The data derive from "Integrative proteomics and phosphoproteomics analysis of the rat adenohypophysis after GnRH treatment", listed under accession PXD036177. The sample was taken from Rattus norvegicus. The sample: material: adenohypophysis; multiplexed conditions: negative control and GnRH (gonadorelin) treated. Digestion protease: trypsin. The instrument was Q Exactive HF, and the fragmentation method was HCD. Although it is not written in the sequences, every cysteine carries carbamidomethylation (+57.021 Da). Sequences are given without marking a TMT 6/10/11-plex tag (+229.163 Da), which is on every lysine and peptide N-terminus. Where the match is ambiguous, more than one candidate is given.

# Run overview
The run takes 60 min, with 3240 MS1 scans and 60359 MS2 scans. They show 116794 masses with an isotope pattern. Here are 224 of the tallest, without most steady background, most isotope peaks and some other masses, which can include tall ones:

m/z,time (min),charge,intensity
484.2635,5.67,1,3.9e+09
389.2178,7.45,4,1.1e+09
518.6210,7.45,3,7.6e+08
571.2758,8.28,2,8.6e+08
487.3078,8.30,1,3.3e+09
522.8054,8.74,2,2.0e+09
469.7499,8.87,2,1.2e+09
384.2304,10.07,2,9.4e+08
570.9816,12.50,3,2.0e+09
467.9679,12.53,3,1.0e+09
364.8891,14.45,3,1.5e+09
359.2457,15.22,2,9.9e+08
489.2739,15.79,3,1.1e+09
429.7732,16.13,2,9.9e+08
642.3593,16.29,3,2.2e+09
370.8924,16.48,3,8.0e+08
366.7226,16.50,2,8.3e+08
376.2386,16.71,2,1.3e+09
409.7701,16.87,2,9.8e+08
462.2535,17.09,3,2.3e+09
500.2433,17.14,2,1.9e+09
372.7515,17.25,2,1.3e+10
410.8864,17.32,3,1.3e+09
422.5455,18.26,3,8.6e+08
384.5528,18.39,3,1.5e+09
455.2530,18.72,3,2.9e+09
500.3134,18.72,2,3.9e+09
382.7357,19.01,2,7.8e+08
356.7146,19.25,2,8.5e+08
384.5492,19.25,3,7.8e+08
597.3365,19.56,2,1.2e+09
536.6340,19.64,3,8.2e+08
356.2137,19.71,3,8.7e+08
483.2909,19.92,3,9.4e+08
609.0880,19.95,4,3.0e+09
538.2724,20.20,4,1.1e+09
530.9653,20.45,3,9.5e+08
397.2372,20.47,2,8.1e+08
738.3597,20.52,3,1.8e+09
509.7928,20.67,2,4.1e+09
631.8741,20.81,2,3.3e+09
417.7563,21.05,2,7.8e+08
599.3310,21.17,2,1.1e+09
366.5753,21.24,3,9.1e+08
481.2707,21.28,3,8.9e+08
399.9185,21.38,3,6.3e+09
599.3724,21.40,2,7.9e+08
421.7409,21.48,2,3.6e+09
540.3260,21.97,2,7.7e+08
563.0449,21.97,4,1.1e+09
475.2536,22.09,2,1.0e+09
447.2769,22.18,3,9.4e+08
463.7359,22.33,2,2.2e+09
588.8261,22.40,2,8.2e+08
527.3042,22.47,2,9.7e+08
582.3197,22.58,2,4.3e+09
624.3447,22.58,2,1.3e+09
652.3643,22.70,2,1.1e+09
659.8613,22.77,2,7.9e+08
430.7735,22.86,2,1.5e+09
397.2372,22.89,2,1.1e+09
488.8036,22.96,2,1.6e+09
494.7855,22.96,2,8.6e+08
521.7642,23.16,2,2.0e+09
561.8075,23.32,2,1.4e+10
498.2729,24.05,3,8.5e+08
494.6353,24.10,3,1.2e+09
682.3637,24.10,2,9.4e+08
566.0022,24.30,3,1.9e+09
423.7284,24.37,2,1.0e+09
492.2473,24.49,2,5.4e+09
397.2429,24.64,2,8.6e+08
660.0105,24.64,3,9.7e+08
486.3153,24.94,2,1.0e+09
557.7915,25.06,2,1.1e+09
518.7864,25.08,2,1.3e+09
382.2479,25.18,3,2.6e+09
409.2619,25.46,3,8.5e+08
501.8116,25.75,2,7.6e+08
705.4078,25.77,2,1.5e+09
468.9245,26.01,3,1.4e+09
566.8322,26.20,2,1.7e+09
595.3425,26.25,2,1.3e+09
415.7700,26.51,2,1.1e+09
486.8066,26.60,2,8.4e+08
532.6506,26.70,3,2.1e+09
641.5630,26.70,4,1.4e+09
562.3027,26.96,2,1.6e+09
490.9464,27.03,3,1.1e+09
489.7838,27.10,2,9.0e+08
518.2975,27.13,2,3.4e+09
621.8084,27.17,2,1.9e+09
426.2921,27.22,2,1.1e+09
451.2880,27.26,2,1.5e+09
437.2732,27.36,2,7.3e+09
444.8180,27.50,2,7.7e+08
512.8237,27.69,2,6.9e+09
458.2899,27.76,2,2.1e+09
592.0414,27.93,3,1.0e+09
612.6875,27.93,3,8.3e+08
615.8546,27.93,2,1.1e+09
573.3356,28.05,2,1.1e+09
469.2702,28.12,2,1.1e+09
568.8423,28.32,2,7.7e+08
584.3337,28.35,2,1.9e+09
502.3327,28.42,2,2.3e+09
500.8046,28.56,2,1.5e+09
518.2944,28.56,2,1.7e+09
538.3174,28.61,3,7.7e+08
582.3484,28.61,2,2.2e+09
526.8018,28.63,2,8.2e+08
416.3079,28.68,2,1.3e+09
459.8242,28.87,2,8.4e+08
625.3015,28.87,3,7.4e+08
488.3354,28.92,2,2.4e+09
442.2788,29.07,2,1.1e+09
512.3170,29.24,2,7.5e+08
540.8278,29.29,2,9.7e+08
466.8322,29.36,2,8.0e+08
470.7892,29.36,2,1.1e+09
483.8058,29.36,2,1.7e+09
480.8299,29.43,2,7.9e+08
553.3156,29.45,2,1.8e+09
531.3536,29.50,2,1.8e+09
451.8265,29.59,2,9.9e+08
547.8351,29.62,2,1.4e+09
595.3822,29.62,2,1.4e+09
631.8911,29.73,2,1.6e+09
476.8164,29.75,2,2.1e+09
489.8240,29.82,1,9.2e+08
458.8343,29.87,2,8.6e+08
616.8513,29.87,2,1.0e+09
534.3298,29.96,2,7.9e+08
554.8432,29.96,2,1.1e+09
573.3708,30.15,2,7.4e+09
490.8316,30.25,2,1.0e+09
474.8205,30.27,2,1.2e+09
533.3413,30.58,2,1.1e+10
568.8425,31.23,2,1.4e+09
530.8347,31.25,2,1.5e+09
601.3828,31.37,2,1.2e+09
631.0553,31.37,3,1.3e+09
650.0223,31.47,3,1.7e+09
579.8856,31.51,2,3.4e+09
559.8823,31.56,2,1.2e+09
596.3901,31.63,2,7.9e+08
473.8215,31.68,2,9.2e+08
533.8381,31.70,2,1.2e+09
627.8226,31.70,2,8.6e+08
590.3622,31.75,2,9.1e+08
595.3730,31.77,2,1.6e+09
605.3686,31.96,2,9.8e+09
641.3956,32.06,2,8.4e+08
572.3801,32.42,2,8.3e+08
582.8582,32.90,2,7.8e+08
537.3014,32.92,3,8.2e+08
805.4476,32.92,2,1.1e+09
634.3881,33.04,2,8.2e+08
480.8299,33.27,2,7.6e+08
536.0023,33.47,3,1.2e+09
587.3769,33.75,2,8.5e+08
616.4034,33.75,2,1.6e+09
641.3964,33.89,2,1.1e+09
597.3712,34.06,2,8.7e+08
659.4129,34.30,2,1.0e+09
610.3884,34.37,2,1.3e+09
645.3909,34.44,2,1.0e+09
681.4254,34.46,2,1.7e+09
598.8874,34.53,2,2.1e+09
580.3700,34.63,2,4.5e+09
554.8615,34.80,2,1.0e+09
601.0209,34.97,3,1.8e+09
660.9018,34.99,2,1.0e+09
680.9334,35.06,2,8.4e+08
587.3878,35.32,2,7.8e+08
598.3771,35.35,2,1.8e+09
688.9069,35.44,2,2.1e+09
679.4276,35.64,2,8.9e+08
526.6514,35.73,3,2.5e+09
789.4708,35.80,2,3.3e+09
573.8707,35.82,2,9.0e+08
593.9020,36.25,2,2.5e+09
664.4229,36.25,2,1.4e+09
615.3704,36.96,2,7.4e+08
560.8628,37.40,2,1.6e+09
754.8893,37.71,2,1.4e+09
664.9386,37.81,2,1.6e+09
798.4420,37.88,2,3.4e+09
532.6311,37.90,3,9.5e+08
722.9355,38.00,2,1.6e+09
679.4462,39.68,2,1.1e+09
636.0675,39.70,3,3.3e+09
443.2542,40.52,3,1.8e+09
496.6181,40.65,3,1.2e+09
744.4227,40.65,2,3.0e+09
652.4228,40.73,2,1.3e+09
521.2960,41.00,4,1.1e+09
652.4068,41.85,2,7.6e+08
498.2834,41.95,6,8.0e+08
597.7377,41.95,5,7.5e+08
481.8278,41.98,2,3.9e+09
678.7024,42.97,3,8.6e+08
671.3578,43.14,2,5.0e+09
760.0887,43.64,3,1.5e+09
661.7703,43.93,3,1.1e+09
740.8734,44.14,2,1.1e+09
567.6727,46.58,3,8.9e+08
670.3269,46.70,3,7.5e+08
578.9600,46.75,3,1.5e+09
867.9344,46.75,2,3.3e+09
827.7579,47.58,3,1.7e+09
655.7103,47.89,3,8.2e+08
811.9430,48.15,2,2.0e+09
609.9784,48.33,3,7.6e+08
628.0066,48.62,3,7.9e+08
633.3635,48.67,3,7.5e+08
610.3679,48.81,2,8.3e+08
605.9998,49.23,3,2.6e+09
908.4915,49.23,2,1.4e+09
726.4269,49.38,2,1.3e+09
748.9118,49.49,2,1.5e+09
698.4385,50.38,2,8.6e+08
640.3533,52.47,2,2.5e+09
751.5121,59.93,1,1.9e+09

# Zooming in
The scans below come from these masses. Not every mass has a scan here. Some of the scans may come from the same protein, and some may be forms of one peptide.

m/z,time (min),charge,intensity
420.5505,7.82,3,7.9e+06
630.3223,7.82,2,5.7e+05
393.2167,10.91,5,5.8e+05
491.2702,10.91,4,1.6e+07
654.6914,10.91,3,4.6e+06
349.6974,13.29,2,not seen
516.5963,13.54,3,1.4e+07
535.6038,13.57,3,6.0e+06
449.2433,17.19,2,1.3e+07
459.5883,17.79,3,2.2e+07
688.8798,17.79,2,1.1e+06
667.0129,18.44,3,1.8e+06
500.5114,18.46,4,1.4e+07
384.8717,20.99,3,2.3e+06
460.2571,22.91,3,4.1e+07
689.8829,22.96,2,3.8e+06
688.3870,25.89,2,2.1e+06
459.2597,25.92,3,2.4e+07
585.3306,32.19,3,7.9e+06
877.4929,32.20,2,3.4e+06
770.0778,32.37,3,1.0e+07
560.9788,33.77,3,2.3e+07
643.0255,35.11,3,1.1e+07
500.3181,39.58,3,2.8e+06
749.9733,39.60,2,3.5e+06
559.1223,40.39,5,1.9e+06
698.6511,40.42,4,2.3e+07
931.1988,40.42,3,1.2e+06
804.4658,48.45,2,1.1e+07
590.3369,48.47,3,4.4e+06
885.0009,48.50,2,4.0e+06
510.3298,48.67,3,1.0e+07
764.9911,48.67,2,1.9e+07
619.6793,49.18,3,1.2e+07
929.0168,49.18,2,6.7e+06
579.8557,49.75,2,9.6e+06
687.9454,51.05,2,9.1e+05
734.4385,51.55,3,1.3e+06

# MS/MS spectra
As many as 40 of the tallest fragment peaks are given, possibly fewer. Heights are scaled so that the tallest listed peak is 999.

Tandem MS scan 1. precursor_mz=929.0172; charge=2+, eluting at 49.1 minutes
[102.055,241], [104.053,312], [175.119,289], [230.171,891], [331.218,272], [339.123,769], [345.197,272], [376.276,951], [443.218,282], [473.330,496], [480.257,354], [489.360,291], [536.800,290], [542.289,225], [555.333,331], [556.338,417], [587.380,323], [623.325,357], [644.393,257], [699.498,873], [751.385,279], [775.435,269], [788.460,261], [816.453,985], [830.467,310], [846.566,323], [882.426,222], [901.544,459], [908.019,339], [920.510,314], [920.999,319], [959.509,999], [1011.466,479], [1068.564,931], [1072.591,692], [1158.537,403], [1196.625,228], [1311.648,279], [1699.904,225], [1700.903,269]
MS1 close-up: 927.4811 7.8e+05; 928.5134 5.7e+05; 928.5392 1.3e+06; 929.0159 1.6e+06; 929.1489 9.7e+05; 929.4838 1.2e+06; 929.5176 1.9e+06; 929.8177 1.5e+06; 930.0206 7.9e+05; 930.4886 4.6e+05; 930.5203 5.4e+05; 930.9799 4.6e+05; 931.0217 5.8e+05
Peak labels: E immonium at 102.055, M immonium at 104.053, tag ion at 230.171, b1 at 331.218, y1 at 376.276, y2 at 489.360, b3 at 623.325, y4 at 699.498, b4 at 751.385, y5 at 846.566, b5 at 882.426, p-NH3 2+ at 920.510, b6 at 1011.466, b7 at 1158.537
Likeliest peptide: TYEQMEFPLLK (very high)
Source protein: Activity-dependent neuroprotector homeobox protein (Adnp, Q9JKL8)

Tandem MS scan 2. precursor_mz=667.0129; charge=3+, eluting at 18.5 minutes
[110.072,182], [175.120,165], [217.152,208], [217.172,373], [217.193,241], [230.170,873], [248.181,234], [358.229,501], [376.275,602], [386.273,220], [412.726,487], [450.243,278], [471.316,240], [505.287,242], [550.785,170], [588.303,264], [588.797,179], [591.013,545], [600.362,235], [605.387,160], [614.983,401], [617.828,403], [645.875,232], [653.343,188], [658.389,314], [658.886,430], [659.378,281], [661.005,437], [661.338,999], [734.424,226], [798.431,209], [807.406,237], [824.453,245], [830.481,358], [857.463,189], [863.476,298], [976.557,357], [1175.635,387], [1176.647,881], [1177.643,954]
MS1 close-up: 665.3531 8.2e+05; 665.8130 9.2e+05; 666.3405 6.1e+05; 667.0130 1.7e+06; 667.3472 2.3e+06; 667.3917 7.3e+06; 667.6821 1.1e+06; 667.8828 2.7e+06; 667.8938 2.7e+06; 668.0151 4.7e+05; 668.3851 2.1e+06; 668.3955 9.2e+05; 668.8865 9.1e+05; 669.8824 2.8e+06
Peak labels: y1 at 175.120, tag ion at 230.170, b1 at 386.273, b5 2+ at 412.726, y8 2+ at 450.243, b7 2+ at 550.785, y10 2+ at 588.303, p-H2O 3+ at 661.005, p-NH3 3+ at 661.338, y7 at 798.431, b5 at 824.453
Likeliest peptide: RPPEDFETPSGERPR (high)
Source protein: General transcription factor 3C polypeptide 2 (Gtf3c2, A0A8I6A405)
Probable second peptide in the scan: QIEEQTK (2+), giving y1 at 376.275, b2 at 471.316, b3 at 600.362, y3 at 605.387, b5 at 857.463, y5 at 863.476, y6 at 976.557

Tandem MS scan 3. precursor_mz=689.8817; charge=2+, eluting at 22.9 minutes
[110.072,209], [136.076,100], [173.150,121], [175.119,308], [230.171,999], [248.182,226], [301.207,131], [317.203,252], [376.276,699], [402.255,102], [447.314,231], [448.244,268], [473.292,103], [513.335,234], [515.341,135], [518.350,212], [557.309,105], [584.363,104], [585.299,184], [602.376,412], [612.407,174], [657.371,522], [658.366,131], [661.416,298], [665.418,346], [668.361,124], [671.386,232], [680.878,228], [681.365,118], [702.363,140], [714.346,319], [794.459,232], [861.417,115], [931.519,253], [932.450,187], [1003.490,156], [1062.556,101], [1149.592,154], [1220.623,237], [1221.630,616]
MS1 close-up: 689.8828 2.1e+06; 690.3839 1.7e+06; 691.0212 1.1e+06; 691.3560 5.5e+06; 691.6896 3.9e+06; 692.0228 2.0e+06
Peak labels: H immonium at 110.072, tag ion at 230.171, b1 at 317.203, y1 at 376.276, y2 at 447.314, b2 at 448.244, y3 at 518.350, a3 at 557.309, b3 at 585.299, y4 at 665.418, p-H2O 2+ at 680.878, p-NH3 2+ at 681.365, b4 at 714.346, y5 at 794.459, b5 at 861.417, y6 at 931.519, b6 at 932.450, b7 at 1003.490, y7 at 1062.556
Likeliest peptide: SMHEFAAK (very high)
Source protein: Phospholipid hydroperoxide glutathione peroxidase (Gpx4, P36970)

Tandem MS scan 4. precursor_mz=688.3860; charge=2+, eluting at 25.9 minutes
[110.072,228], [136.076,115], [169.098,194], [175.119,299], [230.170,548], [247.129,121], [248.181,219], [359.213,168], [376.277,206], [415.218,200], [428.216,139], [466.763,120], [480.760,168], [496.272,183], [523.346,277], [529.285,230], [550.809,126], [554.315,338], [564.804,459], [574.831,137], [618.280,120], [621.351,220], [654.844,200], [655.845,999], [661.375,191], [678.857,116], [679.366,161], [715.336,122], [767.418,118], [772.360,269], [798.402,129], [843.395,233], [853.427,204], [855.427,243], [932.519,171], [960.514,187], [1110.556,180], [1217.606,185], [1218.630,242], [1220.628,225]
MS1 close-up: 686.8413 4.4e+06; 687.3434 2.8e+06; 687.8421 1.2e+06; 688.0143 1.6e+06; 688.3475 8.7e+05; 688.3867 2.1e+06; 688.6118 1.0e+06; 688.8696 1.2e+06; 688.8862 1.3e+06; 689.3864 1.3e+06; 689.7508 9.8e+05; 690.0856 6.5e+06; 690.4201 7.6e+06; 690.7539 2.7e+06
Peak labels: H immonium at 110.072, tag ion at 230.170, b1 at 359.213, y1 at 376.277, b2 at 496.272, y2 at 523.346, y3-NH3 at 621.351, y4 at 767.418, b5 at 853.427
Likeliest peptide: EHIEDFK (very high)
Source protein: Activity-dependent neuroprotector homeobox protein (Adnp, Q9JKL8)

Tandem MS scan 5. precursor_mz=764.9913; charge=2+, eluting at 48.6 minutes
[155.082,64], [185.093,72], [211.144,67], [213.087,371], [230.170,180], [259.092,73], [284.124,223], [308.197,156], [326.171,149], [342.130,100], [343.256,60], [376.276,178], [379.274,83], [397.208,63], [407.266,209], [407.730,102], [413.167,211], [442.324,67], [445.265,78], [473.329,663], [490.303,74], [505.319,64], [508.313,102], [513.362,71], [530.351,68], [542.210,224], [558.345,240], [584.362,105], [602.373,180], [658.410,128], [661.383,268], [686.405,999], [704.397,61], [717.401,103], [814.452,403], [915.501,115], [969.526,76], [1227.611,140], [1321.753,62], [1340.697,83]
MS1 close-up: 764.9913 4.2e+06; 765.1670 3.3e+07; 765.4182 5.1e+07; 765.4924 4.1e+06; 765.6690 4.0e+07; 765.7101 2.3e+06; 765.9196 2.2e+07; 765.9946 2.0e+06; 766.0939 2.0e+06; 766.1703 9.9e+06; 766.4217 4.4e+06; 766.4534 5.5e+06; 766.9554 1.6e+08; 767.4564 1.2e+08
Peak labels: tag ion at 230.170, b1 at 343.256, y1 at 376.276, b2 at 442.324, y2 at 505.319, b3 at 513.362
Likeliest peptide: LVAIAVIDEK (high)
Source protein: Protein disulfide-isomerase TMX3 (Tmx3, M0R402)

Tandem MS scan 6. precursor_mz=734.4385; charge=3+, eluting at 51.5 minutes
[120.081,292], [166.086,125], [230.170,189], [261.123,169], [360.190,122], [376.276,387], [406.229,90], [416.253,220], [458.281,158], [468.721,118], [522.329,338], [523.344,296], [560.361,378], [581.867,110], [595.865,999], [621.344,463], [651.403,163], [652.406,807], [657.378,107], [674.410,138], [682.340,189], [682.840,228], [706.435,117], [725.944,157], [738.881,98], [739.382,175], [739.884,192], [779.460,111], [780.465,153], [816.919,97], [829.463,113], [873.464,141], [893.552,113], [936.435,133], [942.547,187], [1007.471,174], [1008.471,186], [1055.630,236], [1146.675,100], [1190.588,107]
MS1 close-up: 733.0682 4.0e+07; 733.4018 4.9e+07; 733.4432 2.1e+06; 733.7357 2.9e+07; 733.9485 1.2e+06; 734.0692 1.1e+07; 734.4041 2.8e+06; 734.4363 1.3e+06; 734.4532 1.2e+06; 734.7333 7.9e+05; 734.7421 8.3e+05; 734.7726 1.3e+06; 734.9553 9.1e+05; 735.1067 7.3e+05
Peak labels: tag ion at 230.170, y1 at 376.276, y3 at 560.361, y4-NH3 at 657.378, y4 at 674.410, b5 at 829.463, b6 at 942.547, b7 at 1055.630, y8 at 1146.675
Likeliest peptide: EQLQTLIPYVLNPSK (high)
Source protein: Similar to RIKEN cDNA 5730596K20 (Predicted) (RGD1309871_predicted, A6HZQ2)

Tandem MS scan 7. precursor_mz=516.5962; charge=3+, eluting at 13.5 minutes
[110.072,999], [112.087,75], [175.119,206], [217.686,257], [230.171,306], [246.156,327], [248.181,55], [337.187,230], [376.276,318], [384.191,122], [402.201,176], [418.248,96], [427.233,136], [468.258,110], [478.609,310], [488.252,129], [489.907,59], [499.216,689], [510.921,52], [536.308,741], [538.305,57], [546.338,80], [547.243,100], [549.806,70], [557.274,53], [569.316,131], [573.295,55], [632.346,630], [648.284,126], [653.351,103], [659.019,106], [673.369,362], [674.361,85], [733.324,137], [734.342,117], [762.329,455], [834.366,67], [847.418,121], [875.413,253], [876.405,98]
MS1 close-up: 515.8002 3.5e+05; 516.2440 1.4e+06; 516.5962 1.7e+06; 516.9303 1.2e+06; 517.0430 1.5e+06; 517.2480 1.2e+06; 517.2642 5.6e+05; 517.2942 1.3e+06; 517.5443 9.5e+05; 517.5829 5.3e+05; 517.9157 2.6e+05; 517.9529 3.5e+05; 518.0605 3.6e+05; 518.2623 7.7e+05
Peak labels: H immonium at 110.072, tag ion at 230.171, y3 2+ at 337.187, y1 at 376.276, b2 at 488.252, p-NH3 3+ at 510.921, y2 at 536.308, b3 at 648.284, y3 at 673.369, b4 at 762.329, a5 at 847.418, b5 at 875.413
Likeliest peptide: EECNIHCK (very high)
Source protein: Activity-dependent neuroprotector homeobox protein (Adnp, Q9JKL8)

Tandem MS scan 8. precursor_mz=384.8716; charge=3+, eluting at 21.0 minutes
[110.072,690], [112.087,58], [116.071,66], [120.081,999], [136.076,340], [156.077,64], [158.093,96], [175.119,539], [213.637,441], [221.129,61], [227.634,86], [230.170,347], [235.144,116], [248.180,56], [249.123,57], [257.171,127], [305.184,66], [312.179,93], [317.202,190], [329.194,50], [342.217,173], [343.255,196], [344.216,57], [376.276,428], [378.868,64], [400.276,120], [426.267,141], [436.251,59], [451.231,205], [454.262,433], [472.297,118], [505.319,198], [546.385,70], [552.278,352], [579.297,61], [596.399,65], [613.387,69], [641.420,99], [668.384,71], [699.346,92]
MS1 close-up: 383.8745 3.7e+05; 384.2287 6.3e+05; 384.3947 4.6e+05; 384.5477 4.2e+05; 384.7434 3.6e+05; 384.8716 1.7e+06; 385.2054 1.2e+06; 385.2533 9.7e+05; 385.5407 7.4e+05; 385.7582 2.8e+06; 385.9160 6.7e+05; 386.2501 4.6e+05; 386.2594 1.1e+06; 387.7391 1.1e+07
Peak labels: H immonium at 110.072, R-NH3 immonium at 112.087, F immonium at 120.081, Y immonium at 136.076, y1-NH3 at 158.093, y1 at 175.119, tag ion at 230.170, y2 at 312.179, a1 at 317.202, p-H2O 3+ at 378.868, b3 at 579.297
Likeliest peptide: DFSYVHR (moderate)
Source protein: Mediator of RNA polymerase II transcription subunit 13 (Med13l, F1LZT8), if the peptide is right

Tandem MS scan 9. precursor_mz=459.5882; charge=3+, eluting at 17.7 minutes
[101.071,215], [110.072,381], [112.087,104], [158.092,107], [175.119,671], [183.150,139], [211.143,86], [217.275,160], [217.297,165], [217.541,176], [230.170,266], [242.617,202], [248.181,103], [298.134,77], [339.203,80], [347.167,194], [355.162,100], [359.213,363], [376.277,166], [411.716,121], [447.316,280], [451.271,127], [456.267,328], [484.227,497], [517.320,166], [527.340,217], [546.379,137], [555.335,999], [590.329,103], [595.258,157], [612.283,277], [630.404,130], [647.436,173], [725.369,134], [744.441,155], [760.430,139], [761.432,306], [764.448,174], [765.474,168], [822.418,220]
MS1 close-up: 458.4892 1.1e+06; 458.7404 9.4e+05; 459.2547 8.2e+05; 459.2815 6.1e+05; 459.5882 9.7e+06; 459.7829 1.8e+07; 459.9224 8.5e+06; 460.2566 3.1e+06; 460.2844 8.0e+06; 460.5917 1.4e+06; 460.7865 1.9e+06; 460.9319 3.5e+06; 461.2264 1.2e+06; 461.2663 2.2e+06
Peak labels: Q immonium at 101.071, H immonium at 110.072, R-NH3 immonium at 112.087, y1-NH3 at 158.092, y1 at 175.119, internal PL-CO at 183.150, internal PL at 211.143, tag ion at 230.170, y4 2+ at 242.617, y5-NH3 2+ at 298.134, internal PLQ at 339.203, y3 at 347.167, b1 at 359.213, y7 2+ at 411.716, b2 at 456.267, y4 at 484.227, a3 at 527.340, b3 at 555.335, y5-NH3 at 595.258, y5 at 612.283, y6 at 725.369, b5 at 765.474, y7 at 822.418
Likeliest peptide: EPVPLQHGDR (very high)
Source protein: Deubiquitinating protein VCPIP1 (Vcpip1, Q8CF97)

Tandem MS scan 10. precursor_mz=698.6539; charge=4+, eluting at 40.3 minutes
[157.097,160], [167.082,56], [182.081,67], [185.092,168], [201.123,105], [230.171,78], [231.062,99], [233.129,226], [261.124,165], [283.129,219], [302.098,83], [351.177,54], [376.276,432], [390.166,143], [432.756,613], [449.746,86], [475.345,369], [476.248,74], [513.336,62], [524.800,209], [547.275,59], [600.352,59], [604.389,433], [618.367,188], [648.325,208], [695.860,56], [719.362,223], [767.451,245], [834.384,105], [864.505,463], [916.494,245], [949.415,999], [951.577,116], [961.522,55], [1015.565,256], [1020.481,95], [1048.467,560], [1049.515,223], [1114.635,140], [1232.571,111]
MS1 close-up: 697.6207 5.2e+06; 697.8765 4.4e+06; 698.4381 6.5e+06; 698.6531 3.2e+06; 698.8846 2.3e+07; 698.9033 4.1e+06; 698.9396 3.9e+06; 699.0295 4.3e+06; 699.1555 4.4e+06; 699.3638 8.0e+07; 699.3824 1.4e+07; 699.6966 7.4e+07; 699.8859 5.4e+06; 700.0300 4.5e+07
Peak labels: tag ion at 230.171, y1 at 376.276, y3 at 604.389, y4 at 767.451
Likeliest peptide: PTKSSPSRQGWVSPAYLDK (very low); else GAGDAMEN[Deamidated]GKPGPVQVVLVHK (very low); else GAGDAMENGKPGPVQVVLVHK via the M+1 peak (very low)

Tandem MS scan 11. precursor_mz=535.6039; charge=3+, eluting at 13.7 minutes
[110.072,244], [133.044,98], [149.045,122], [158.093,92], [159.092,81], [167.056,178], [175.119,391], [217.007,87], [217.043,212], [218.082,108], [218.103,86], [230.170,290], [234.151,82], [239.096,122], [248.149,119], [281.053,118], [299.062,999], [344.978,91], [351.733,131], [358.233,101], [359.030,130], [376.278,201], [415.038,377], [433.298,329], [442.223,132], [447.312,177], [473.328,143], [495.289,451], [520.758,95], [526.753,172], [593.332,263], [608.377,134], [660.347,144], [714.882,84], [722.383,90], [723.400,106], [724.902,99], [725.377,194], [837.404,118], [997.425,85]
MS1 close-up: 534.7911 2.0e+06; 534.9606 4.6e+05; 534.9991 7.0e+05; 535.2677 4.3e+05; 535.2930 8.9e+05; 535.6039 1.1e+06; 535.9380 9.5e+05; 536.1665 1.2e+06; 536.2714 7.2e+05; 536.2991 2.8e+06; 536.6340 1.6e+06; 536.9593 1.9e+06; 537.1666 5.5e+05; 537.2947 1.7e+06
Peak labels: H immonium at 110.072, C(cam) immonium at 133.044, tag ion at 230.170, b2 2+ at 248.149, b1 at 358.233, y1 at 376.278, y2 at 433.298, b5 2+ at 442.223, b2 at 495.289, y3 at 593.332, b3 at 608.377, y4 at 722.383, y5 at 837.404, y6 at 997.425
Likeliest peptide: QHICDECGK (very high)
Source protein: Zinc finger protein 24 (Znf24, Q7TNK3)

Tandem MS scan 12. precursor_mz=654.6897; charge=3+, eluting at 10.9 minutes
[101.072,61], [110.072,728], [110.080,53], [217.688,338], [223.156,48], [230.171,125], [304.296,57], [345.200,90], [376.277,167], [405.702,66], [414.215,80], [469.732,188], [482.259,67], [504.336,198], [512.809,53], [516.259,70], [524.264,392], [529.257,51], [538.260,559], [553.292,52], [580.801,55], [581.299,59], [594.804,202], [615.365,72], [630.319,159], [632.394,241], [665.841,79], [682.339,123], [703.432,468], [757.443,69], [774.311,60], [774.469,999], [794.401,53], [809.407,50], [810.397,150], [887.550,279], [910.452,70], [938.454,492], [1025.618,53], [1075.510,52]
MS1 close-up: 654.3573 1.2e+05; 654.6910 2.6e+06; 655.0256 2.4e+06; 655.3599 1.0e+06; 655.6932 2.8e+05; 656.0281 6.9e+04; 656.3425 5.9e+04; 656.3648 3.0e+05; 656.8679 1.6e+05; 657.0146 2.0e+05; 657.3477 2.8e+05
Peak labels: Q immonium at 101.072, H immonium at 110.072, tag ion at 230.171, b1 at 345.200, y1 at 376.277, b5 2+ at 405.702, b6 2+ at 469.732, b2 at 482.259, y2 at 504.336, y7 2+ at 512.809, b7-H2O 2+ at 529.257, b7 2+ at 538.260, b3 at 553.292, b8 2+ at 594.804, y3-NH3 at 615.365, b9 2+ at 630.319, y3 at 632.394, b10 2+ at 665.841, b4 at 682.339, y4 at 703.432, y5-NH3 at 757.443, y5 at 774.469, b5 at 810.397, y6 at 887.550, b6 at 938.454, b7 at 1075.510
Likeliest peptide: DHAEQQHIAAQQK (very high)
Source protein: SOSS complex subunit C (Inip, A0A8I5ZKB5)

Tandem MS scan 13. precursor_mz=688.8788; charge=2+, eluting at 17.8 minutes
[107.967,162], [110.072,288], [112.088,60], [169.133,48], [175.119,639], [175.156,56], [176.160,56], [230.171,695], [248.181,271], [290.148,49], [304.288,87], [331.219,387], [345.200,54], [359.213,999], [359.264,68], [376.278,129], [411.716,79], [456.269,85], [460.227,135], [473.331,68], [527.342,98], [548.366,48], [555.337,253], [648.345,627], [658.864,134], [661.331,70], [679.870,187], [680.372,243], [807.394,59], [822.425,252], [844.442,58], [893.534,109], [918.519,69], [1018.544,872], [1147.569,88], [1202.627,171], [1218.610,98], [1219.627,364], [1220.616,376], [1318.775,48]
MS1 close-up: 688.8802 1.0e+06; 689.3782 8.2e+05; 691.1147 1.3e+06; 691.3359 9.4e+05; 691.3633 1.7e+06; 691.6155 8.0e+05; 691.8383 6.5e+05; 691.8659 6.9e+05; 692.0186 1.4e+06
The same neutral mass as scan 9, at another charge and at about the same time. Recurring here: that scan's b1, b2, b3, y1, y7 and y7 2+.
Peak labels: H immonium at 110.072, R-NH3 immonium at 112.088, y1 at 175.119, tag ion at 230.171, y2 at 290.148, a1 at 331.219, b1 at 359.213, y7 2+ at 411.716, b2 at 456.269, a3 at 527.342, b3 at 555.337, p-H2O 2+ at 679.870, p-NH3 2+ at 680.372, y7 at 822.425, b6 at 893.534, y9 at 1018.544, b9 at 1202.627
Likeliest peptide: EPVPLQHGDR (high)
Source protein: Deubiquitinating protein VCPIP1 (Vcpip1, Q8CF97)

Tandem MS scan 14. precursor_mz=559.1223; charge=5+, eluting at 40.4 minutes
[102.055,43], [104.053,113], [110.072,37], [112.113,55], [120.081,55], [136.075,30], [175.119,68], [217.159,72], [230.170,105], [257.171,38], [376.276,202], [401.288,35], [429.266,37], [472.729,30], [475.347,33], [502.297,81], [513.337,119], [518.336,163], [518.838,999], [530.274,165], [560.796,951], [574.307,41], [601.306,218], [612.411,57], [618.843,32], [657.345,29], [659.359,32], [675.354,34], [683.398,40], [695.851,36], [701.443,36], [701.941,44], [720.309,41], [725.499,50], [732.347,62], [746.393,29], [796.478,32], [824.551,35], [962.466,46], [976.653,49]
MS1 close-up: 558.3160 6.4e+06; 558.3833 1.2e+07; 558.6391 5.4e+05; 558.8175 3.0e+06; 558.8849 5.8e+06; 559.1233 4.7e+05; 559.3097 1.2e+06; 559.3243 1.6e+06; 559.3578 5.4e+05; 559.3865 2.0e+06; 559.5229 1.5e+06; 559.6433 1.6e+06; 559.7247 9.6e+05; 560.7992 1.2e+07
Peak labels: E immonium at 102.055, M immonium at 104.053, H immonium at 110.072, tag ion at 230.170, y2 2+ at 257.171, y1 at 376.276, y2 at 513.337, b4 at 530.274, b5 at 601.306, y3 at 612.411, internal EN[Deamidated]GK at 659.359, b10 2+ at 695.851, y11 2+ at 701.443, y11 2+ M+1 at 701.941, y4 at 725.499, b6 at 732.347, y5 at 824.551
Likeliest peptide: GAGDAMEN[Deamidated]GKPGPVQVVLVHK (high)
Source protein: Similar to RIKEN cDNA 5730596K20 (Predicted) (RGD1309871_predicted, A6HZQ2)

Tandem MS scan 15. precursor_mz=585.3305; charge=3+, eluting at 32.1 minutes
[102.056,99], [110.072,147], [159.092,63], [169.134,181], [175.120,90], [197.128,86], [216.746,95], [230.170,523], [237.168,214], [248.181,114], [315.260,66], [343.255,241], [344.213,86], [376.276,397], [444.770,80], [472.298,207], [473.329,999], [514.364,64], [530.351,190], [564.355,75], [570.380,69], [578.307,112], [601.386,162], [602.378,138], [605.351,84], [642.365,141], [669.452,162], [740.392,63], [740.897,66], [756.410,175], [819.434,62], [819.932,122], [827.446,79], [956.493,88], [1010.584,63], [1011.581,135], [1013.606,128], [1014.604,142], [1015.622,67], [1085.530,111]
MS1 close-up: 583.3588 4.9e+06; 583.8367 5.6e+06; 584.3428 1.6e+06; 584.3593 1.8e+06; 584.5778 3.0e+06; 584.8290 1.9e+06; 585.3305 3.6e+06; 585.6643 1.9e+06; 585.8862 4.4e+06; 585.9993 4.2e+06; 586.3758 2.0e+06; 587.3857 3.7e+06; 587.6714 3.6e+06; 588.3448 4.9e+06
Peak labels: E immonium at 102.056, internal PV-CO at 169.134, internal PV at 197.128, tag ion at 230.170, y2 2+ at 237.168, a1 at 315.260, b1 at 343.255, y1 at 376.276, y2 at 473.329, b4 at 642.365, y4 at 669.452, b5 at 756.410, b6 at 827.446, b7 at 956.493, b8 at 1085.530
Likeliest peptide: IPSDNAEEPVPK (very high)
Source protein: Activity-dependent neuroprotector homeobox protein (Adnp, Q9JKL8)

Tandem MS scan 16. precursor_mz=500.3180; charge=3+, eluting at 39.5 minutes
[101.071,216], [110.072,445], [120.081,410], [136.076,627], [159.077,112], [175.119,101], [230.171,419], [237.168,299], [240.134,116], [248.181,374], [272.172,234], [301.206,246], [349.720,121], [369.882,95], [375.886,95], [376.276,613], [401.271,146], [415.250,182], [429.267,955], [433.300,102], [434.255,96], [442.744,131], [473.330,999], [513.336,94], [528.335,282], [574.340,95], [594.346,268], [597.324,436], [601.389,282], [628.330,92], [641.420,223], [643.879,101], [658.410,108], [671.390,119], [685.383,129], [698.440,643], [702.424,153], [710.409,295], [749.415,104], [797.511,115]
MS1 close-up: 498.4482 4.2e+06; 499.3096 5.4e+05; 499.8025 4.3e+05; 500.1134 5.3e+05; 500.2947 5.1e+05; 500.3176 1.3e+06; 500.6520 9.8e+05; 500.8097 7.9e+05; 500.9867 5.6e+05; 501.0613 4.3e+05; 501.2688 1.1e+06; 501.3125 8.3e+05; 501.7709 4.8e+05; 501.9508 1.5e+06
Peak labels: tag ion at 230.171, y2 2+ at 237.168, y1 at 376.276, b2 at 415.250, y2 at 473.330, b3 at 528.335, y4 at 601.389, b4 at 641.420, b5 at 698.440, b6 at 797.511
Likeliest peptide: NALLGVTGAPK (very high)
Source protein: Deubiquitinating protein VCPIP1 (Vcpip1, Q8CF97)

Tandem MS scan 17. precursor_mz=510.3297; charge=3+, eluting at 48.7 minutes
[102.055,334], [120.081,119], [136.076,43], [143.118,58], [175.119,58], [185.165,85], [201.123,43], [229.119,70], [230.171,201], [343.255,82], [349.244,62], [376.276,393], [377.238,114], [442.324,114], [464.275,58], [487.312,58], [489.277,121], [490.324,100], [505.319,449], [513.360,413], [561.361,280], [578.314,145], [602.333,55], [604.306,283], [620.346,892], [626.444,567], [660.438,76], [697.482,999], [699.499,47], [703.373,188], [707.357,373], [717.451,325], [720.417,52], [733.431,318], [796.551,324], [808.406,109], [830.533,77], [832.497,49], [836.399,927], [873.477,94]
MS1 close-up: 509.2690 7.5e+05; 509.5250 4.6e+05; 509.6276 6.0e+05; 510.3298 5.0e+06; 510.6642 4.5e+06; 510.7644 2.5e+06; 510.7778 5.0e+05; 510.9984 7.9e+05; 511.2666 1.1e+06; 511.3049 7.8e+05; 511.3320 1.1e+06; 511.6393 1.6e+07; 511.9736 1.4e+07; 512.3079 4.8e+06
The same neutral mass as scan 5, at another charge and at about the same time. Shared peaks include that scan's b1, b2, b3, y1 and y2.
Peak labels: E immonium at 102.055, internal ID-CO at 201.123, internal ID at 229.119, tag ion at 230.171, b1 at 343.255, y1 at 376.276, b2 at 442.324, y2-H2O at 487.312, y2 at 505.319, b3 at 513.360, y3-H2O at 602.333, y3 at 620.346, b4 at 626.444, b5 at 697.482, y4 at 733.431, b6 at 796.551, y5 at 832.497
Likeliest peptide: LVAIAVIDEK (very high)
Source protein: Protein disulfide-isomerase TMX3 (Tmx3, M0R402)

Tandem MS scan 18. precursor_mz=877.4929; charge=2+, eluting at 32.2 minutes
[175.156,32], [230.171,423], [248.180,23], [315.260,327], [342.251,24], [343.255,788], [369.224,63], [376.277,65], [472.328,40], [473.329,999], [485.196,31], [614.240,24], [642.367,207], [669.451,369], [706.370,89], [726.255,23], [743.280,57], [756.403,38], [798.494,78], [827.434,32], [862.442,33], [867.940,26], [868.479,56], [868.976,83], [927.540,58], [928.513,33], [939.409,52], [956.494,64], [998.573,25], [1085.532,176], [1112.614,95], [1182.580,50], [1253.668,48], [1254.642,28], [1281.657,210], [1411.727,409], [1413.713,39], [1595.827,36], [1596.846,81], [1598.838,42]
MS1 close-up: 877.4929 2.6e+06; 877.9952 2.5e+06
The same neutral mass as scan 15, at another charge and at about the same time. The peaks in common include that scan's b1, b4, b5, b7, b8, y1, y2 and y4.
Peak labels: tag ion at 230.171, a1 at 315.260, b1 at 343.255, y1 at 376.277, y2 at 473.329, internal PSDNA at 485.196, internal PSDNAE at 614.240, b4 at 642.367, y4 at 669.451, y11 2+ at 706.370, b5 at 756.403, y5 at 798.494, p-H2O 2+ at 868.479, p-NH3 2+ at 868.976, y6 at 927.540, b7 at 956.494, y7 at 998.573, b8 at 1085.532, y8 at 1112.614, b9 at 1182.580, a10 at 1253.668, b10 at 1281.657, y11 at 1411.727
Likeliest peptide: IPSDNAEEPVPK (very high)
Source protein: Activity-dependent neuroprotector homeobox protein (Adnp, Q9JKL8)

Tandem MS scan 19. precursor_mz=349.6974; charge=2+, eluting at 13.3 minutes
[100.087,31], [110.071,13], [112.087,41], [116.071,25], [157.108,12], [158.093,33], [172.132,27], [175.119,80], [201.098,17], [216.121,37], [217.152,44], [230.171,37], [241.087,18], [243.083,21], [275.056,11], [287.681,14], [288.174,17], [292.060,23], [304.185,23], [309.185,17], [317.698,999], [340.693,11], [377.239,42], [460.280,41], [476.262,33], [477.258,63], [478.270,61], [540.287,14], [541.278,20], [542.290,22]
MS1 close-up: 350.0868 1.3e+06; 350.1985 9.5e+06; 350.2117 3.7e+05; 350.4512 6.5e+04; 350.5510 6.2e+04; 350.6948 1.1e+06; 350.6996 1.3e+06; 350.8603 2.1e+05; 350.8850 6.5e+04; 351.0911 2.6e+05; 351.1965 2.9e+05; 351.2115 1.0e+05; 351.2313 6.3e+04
Peak labels: no assignments
Likeliest peptide: unassigned

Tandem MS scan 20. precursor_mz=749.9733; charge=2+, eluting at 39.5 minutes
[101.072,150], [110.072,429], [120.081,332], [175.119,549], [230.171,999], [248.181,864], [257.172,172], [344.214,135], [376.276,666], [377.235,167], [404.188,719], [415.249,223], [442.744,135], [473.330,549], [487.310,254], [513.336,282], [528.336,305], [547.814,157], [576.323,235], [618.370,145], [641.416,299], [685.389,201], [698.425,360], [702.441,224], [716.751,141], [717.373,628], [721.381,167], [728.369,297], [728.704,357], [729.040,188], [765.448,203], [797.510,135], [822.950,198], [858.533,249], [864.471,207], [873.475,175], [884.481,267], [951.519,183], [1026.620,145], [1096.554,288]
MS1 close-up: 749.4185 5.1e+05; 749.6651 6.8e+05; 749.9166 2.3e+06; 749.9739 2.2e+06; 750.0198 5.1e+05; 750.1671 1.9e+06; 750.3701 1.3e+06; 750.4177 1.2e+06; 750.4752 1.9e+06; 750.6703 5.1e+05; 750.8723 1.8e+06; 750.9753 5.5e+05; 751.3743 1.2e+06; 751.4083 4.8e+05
The same neutral mass as scan 16, at another charge and at about the same time. The peaks in common include scan 16's b2, b3, b4, b6, y1 and y2.
Peak labels: tag ion at 230.171, b1 at 344.214, y1 at 376.276, b2 at 415.249, y2 at 473.330, b3 at 528.336, b4 at 641.416, y5 at 702.441, b6 at 797.510, y7 at 858.533, b9 at 1026.620
Likeliest peptide: NALLGVTGAPK (very high)
Source protein: Deubiquitinating protein VCPIP1 (Vcpip1, Q8CF97)

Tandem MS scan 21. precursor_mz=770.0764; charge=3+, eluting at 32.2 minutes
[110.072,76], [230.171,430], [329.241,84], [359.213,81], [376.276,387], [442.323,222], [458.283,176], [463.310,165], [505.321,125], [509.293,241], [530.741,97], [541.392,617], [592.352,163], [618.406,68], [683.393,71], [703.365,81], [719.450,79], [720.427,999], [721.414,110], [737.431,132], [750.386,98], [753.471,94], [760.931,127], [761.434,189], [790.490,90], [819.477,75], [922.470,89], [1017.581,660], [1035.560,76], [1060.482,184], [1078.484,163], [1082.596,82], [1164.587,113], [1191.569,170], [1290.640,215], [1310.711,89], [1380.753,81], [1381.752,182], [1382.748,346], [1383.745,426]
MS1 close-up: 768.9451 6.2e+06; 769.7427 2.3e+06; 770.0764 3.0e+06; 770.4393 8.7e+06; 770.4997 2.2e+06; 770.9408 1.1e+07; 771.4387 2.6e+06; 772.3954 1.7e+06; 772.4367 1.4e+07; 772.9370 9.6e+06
Peak labels: tag ion at 230.171, b1 at 359.213, y1 at 376.276, y2 at 463.310, y7 2+ at 509.293, y3 at 592.352, y5 at 819.477, y7 at 1017.581, b9-H2O at 1060.482, b9 at 1078.484, b10 at 1191.569, b11 at 1290.640
Likeliest peptide: EQESSSGGSLVPTVQESK via the M+1 peak (high)
Source protein: Protein disulfide-isomerase TMX3 (Tmx3, M0R402)

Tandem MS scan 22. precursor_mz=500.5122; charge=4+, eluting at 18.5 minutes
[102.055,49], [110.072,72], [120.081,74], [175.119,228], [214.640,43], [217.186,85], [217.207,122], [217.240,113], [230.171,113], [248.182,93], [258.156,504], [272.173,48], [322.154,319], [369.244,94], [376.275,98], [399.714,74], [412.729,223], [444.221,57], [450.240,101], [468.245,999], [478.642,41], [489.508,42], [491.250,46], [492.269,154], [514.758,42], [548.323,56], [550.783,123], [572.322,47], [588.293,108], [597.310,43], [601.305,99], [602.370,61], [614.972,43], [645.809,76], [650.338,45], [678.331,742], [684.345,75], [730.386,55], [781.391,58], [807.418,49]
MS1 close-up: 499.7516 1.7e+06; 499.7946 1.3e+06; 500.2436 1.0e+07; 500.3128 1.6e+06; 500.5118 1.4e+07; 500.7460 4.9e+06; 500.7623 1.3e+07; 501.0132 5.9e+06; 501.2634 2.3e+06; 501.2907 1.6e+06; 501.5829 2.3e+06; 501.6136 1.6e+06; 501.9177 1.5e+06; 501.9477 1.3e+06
Same neutral mass as scan 2, in a different charge state and at about the same time. Shared peaks include that scan's b5 2+, b7 2+, y1, y8 2+ and y10 2+.
Peak labels: E immonium at 102.055, F immonium at 120.081, y1 at 175.119, y3 2+ at 214.640, tag ion at 230.171, y2 at 272.173, y7 2+ at 399.714, b5 2+ at 412.729, y8 2+ at 450.240, y9 2+ at 514.758, b7 2+ at 550.783, y10 2+ at 588.293, y5-NH3 at 597.310, b8 2+ at 601.305, y11 2+ at 645.809, y6-NH3 at 684.345, y7-NH3 at 781.391, b5-NH3 at 807.418
Likeliest peptide: RPPEDFETPSGERPR (very high)
Source protein: General transcription factor 3C polypeptide 2 (Gtf3c2, A0A8I6A405)

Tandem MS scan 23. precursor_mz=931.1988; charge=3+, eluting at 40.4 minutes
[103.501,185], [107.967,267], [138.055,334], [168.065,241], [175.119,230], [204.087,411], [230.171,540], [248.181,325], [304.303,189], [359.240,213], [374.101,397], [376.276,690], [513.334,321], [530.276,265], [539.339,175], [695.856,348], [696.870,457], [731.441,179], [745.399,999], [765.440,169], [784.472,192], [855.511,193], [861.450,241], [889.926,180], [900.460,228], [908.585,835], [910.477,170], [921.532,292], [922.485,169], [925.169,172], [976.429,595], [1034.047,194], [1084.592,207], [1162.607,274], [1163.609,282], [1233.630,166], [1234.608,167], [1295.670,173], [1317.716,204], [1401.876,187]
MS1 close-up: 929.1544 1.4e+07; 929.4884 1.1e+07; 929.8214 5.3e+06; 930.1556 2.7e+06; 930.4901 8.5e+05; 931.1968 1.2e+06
Same neutral mass as scan 14, in a different charge state and at about the same time. Shared peaks include scan 14's b4, b10 2+, y1 and y2.
Peak labels: tag ion at 230.171, y1 at 376.276, y2 at 513.334, b4 at 530.276, b10 2+ at 695.856, y13 2+ at 908.585, b8 at 976.429, b17 2+ at 1034.047, y11 at 1401.876
Likeliest peptide: GAGDAMEN[Deamidated]GKPGPVQVVLVHK (moderate)
Source protein: Similar to RIKEN cDNA 5730596K20 (Predicted) (RGD1309871_predicted, A6HZQ2), if the peptide is right

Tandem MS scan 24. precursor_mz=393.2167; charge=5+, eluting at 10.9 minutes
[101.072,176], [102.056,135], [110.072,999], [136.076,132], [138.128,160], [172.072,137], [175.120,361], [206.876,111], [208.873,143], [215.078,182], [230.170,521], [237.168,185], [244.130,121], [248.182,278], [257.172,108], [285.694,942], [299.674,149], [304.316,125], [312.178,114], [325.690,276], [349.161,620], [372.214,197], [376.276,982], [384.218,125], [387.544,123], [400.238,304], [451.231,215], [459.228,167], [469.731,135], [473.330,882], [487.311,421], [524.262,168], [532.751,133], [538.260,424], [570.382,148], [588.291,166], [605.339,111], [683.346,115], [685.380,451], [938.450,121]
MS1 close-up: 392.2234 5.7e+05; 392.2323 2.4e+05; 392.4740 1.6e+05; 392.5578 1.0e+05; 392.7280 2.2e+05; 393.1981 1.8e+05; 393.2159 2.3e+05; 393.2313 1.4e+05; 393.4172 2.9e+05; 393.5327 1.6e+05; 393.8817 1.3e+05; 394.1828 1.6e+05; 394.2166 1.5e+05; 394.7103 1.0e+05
The same neutral mass as scan 12, at another charge and at about the same time. The peaks in common include scan 12's b6, b6 2+, b7 2+ and y1.
Peak labels: Q immonium at 101.072, E immonium at 102.056, H immonium at 110.072, tag ion at 230.170, y1 at 376.276, b6 2+ at 469.731, y2-NH3 at 487.311, b7 2+ at 538.260, b6 at 938.450
Likeliest peptide: DHAEQQHIAAQQK (high)
Source protein: SOSS complex subunit C (Inip, A0A8I5ZKB5)

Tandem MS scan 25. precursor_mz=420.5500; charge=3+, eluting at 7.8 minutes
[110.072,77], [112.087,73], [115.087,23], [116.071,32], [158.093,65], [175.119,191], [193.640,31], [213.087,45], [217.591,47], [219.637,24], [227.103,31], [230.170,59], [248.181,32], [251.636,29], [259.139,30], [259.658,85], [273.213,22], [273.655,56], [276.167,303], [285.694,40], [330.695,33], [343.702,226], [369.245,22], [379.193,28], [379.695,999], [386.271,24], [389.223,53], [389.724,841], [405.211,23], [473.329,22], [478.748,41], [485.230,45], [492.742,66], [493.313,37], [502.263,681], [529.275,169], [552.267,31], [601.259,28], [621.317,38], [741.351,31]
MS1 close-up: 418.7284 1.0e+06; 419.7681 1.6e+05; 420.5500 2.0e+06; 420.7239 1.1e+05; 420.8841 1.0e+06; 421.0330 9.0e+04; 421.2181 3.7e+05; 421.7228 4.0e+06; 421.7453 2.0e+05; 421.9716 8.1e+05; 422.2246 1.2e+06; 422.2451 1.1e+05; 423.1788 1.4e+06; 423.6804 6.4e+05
Peak labels: R-NH3 immonium at 112.087, y1-NH3 at 158.093, y1 at 175.119, b1 2+ at 193.640, internal PD at 213.087, internal PE at 227.103, tag ion at 230.170, y4 2+ at 251.636, y2-NH3 at 259.139, b2 2+ at 273.655, y2 at 276.167, b4 2+ at 379.695, b1 at 386.271, y3 at 405.211, b6 2+ at 492.742, y4 at 502.263, b2-NH3 at 529.275, b4-NH3 at 741.351
Likeliest peptide: RCPDPETR (very high)
Source protein: Mitogen-activated protein kinase kinase kinase kinase (Map4k5, A0A8I6AJ75)

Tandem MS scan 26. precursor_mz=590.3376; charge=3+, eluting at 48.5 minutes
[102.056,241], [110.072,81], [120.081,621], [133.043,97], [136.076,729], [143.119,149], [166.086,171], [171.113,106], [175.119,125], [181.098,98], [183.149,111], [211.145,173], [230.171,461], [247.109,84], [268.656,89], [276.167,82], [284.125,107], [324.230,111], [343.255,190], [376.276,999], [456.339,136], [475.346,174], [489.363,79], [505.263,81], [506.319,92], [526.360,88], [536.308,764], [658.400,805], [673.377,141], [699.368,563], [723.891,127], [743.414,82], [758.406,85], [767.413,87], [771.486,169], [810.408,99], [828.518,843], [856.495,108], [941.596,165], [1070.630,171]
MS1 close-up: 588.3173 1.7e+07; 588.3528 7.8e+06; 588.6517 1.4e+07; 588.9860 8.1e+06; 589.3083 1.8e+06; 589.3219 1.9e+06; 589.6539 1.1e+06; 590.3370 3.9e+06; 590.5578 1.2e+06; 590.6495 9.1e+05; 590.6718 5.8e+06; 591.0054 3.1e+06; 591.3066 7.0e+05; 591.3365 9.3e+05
Peak labels: E immonium at 102.056, C(cam) immonium at 133.043, Y immonium at 136.076, internal IG-CO at 143.119, internal IG at 171.113, tag ion at 230.171, y2 2+ at 268.656, b1 at 343.255, y1 at 376.276, b2 at 456.339, y2 at 536.308, b4 at 658.400, y3 at 699.368, b5 at 771.486, y4-H2O at 810.408, b7 at 941.596, b8 at 1070.630
Likeliest peptide: ILSDIGLEYCK (very high)
Source protein: Activity-dependent neuroprotector homeobox protein (Adnp, Q9JKL8)

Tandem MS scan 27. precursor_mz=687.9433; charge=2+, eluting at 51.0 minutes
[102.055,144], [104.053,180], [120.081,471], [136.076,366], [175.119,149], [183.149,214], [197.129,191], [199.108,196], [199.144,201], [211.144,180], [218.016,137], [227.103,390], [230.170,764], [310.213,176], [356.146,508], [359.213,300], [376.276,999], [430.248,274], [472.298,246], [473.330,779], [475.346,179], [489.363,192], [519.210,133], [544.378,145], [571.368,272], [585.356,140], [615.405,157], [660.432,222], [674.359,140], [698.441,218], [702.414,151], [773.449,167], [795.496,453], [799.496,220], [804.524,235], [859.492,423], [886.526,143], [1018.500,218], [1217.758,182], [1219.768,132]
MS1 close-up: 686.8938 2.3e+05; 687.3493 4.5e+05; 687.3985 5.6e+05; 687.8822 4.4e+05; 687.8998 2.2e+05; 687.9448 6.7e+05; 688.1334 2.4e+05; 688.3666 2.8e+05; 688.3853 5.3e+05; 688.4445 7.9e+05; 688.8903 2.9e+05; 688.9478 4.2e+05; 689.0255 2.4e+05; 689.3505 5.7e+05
Peak labels: E immonium at 102.055, M immonium at 104.053, tag ion at 230.170, b1 at 359.213, y1 at 376.276, b2 at 472.298, y2 at 489.363, b3 at 571.368, b4 at 702.414, b5 at 773.449, y5 at 804.524, b6 at 886.526
Likeliest peptide: ELVMALLK (very high)
Source protein: SH3 domain-binding protein 4 (Sh3bp4, Q9JJS5)

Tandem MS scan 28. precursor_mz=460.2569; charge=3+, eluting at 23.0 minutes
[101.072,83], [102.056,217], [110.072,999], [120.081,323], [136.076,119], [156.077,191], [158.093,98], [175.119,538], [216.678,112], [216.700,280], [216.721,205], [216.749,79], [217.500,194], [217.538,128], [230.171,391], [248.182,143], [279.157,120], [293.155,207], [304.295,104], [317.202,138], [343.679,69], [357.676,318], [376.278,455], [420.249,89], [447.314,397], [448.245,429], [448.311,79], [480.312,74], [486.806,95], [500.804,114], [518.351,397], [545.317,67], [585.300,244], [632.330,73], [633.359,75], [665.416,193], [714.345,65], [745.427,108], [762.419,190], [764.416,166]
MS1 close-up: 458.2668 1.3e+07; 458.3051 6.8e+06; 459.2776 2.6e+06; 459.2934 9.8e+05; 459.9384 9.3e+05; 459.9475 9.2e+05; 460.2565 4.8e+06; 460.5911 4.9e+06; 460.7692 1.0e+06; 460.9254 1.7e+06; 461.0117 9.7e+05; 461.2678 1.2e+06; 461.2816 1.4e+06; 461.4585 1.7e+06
The same neutral mass as scan 3, at another charge and at about the same time. Recurring here: scan 3's b1, b2, b3, b4, y1, y2, y3 and y4.
Peak labels: E immonium at 102.056, H immonium at 110.072, F immonium at 120.081, tag ion at 230.171, b3 2+ at 293.155, b1 at 317.202, b4 2+ at 357.676, y1 at 376.278, a2 at 420.249, y2 at 447.314, b2 at 448.245, y3 at 518.351, b3 at 585.300, y4 at 665.416, b4 at 714.345
Likeliest peptide: SMHEFAAK (very high)
Source protein: Phospholipid hydroperoxide glutathione peroxidase (Gpx4, P36970)

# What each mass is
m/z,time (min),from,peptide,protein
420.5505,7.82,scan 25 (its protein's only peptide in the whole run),RCPDPETR,Map4k5 (rests on one peptide)
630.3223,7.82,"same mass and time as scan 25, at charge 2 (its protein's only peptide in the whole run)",RCPDPETR,Map4k5 (rests on one peptide)
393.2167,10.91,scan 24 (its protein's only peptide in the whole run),DHAEQQHIAAQQK,Inip (rests on one peptide)
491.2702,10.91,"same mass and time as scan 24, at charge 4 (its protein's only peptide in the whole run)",DHAEQQHIAAQQK,Inip (rests on one peptide)
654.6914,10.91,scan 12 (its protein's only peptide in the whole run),DHAEQQHIAAQQK,Inip (rests on one peptide)
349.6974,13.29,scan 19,unassigned,-
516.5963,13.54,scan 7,EECNIHCK,Adnp
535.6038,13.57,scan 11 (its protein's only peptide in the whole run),QHICDECGK,Znf24 (rests on one peptide)
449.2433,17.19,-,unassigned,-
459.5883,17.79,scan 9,EPVPLQHGDR,Vcpip1
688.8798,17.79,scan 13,EPVPLQHGDR,Vcpip1
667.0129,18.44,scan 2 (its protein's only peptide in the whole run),RPPEDFETPSGERPR,Gtf3c2 (rests on one peptide)
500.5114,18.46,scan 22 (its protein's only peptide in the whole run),RPPEDFETPSGERPR,Gtf3c2 (rests on one peptide)
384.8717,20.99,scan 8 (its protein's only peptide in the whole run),DFSYVHR (uncertain),"Med13l, if the peptide is right (rests on one peptide)"
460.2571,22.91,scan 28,SMHEFAAK,Gpx4
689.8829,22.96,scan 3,SMHEFAAK,Gpx4
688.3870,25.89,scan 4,EHIEDFK,Adnp
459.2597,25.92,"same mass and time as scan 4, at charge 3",EHIEDFK,Adnp
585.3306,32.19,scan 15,IPSDNAEEPVPK,Adnp
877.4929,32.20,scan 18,IPSDNAEEPVPK,Adnp
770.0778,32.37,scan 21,EQESSSGGSLVPTVQESK via the M+1 peak,Tmx3
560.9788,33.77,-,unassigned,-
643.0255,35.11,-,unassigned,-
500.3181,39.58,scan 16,NALLGVTGAPK,Vcpip1
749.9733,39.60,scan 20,NALLGVTGAPK,Vcpip1
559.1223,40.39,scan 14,GAGDAMEN[Deamidated]GKPGPVQVVLVHK,Similar to RIKEN cDNA 5730596K20 (Predicted) (A6HZQ2)
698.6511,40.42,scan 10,PTKSSPSRQGWVSPAYLDK (only a guess),-
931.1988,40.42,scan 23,GAGDAMEN[Deamidated]GKPGPVQVVLVHK (uncertain),"Similar to RIKEN cDNA 5730596K20 (Predicted) (A6HZQ2), if the peptide is right"
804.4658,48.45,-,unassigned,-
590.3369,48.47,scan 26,ILSDIGLEYCK,Adnp
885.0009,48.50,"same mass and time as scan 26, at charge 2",ILSDIGLEYCK,Adnp
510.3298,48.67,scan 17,LVAIAVIDEK,Tmx3
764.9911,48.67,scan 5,LVAIAVIDEK,Tmx3
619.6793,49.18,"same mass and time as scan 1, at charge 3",TYEQMEFPLLK,Adnp
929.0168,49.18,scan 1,TYEQMEFPLLK,Adnp
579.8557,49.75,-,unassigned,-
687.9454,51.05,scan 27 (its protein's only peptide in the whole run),ELVMALLK,Sh3bp4 (rests on one peptide)
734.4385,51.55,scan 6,EQLQTLIPYVLNPSK,Similar to RIKEN cDNA 5730596K20 (Predicted) (A6HZQ2)

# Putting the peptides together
- Scans 1, 4, 7, 15, 18 and 26: 5 peptides of Activity-dependent neuroprotector homeobox protein (Adnp, Q9JKL8). These scans cover residues 22-39, 217-224, 718-728 and 903-914 of its 1103 residues.
- Scans 5, 17 and 21: 2 peptides of Protein disulfide-isomerase TMX3 (Tmx3, M0R402). These scans cover residues 265-274 and 445-462 of its 470 residues.
- Scans 6 and 14: 2 peptides of Similar to RIKEN cDNA 5730596K20 (Predicted) (RGD1309871_predicted, A6HZQ2). These scans cover residues 45-65 and 322-336 of its 572 residues. Scan 23 may belong here too.
- Scans 9, 13, 16 and 20: 2 peptides of Deubiquitinating protein VCPIP1 (Vcpip1, Q8CF97). These scans cover residues 100-110 and 835-844 of its 1221 residues.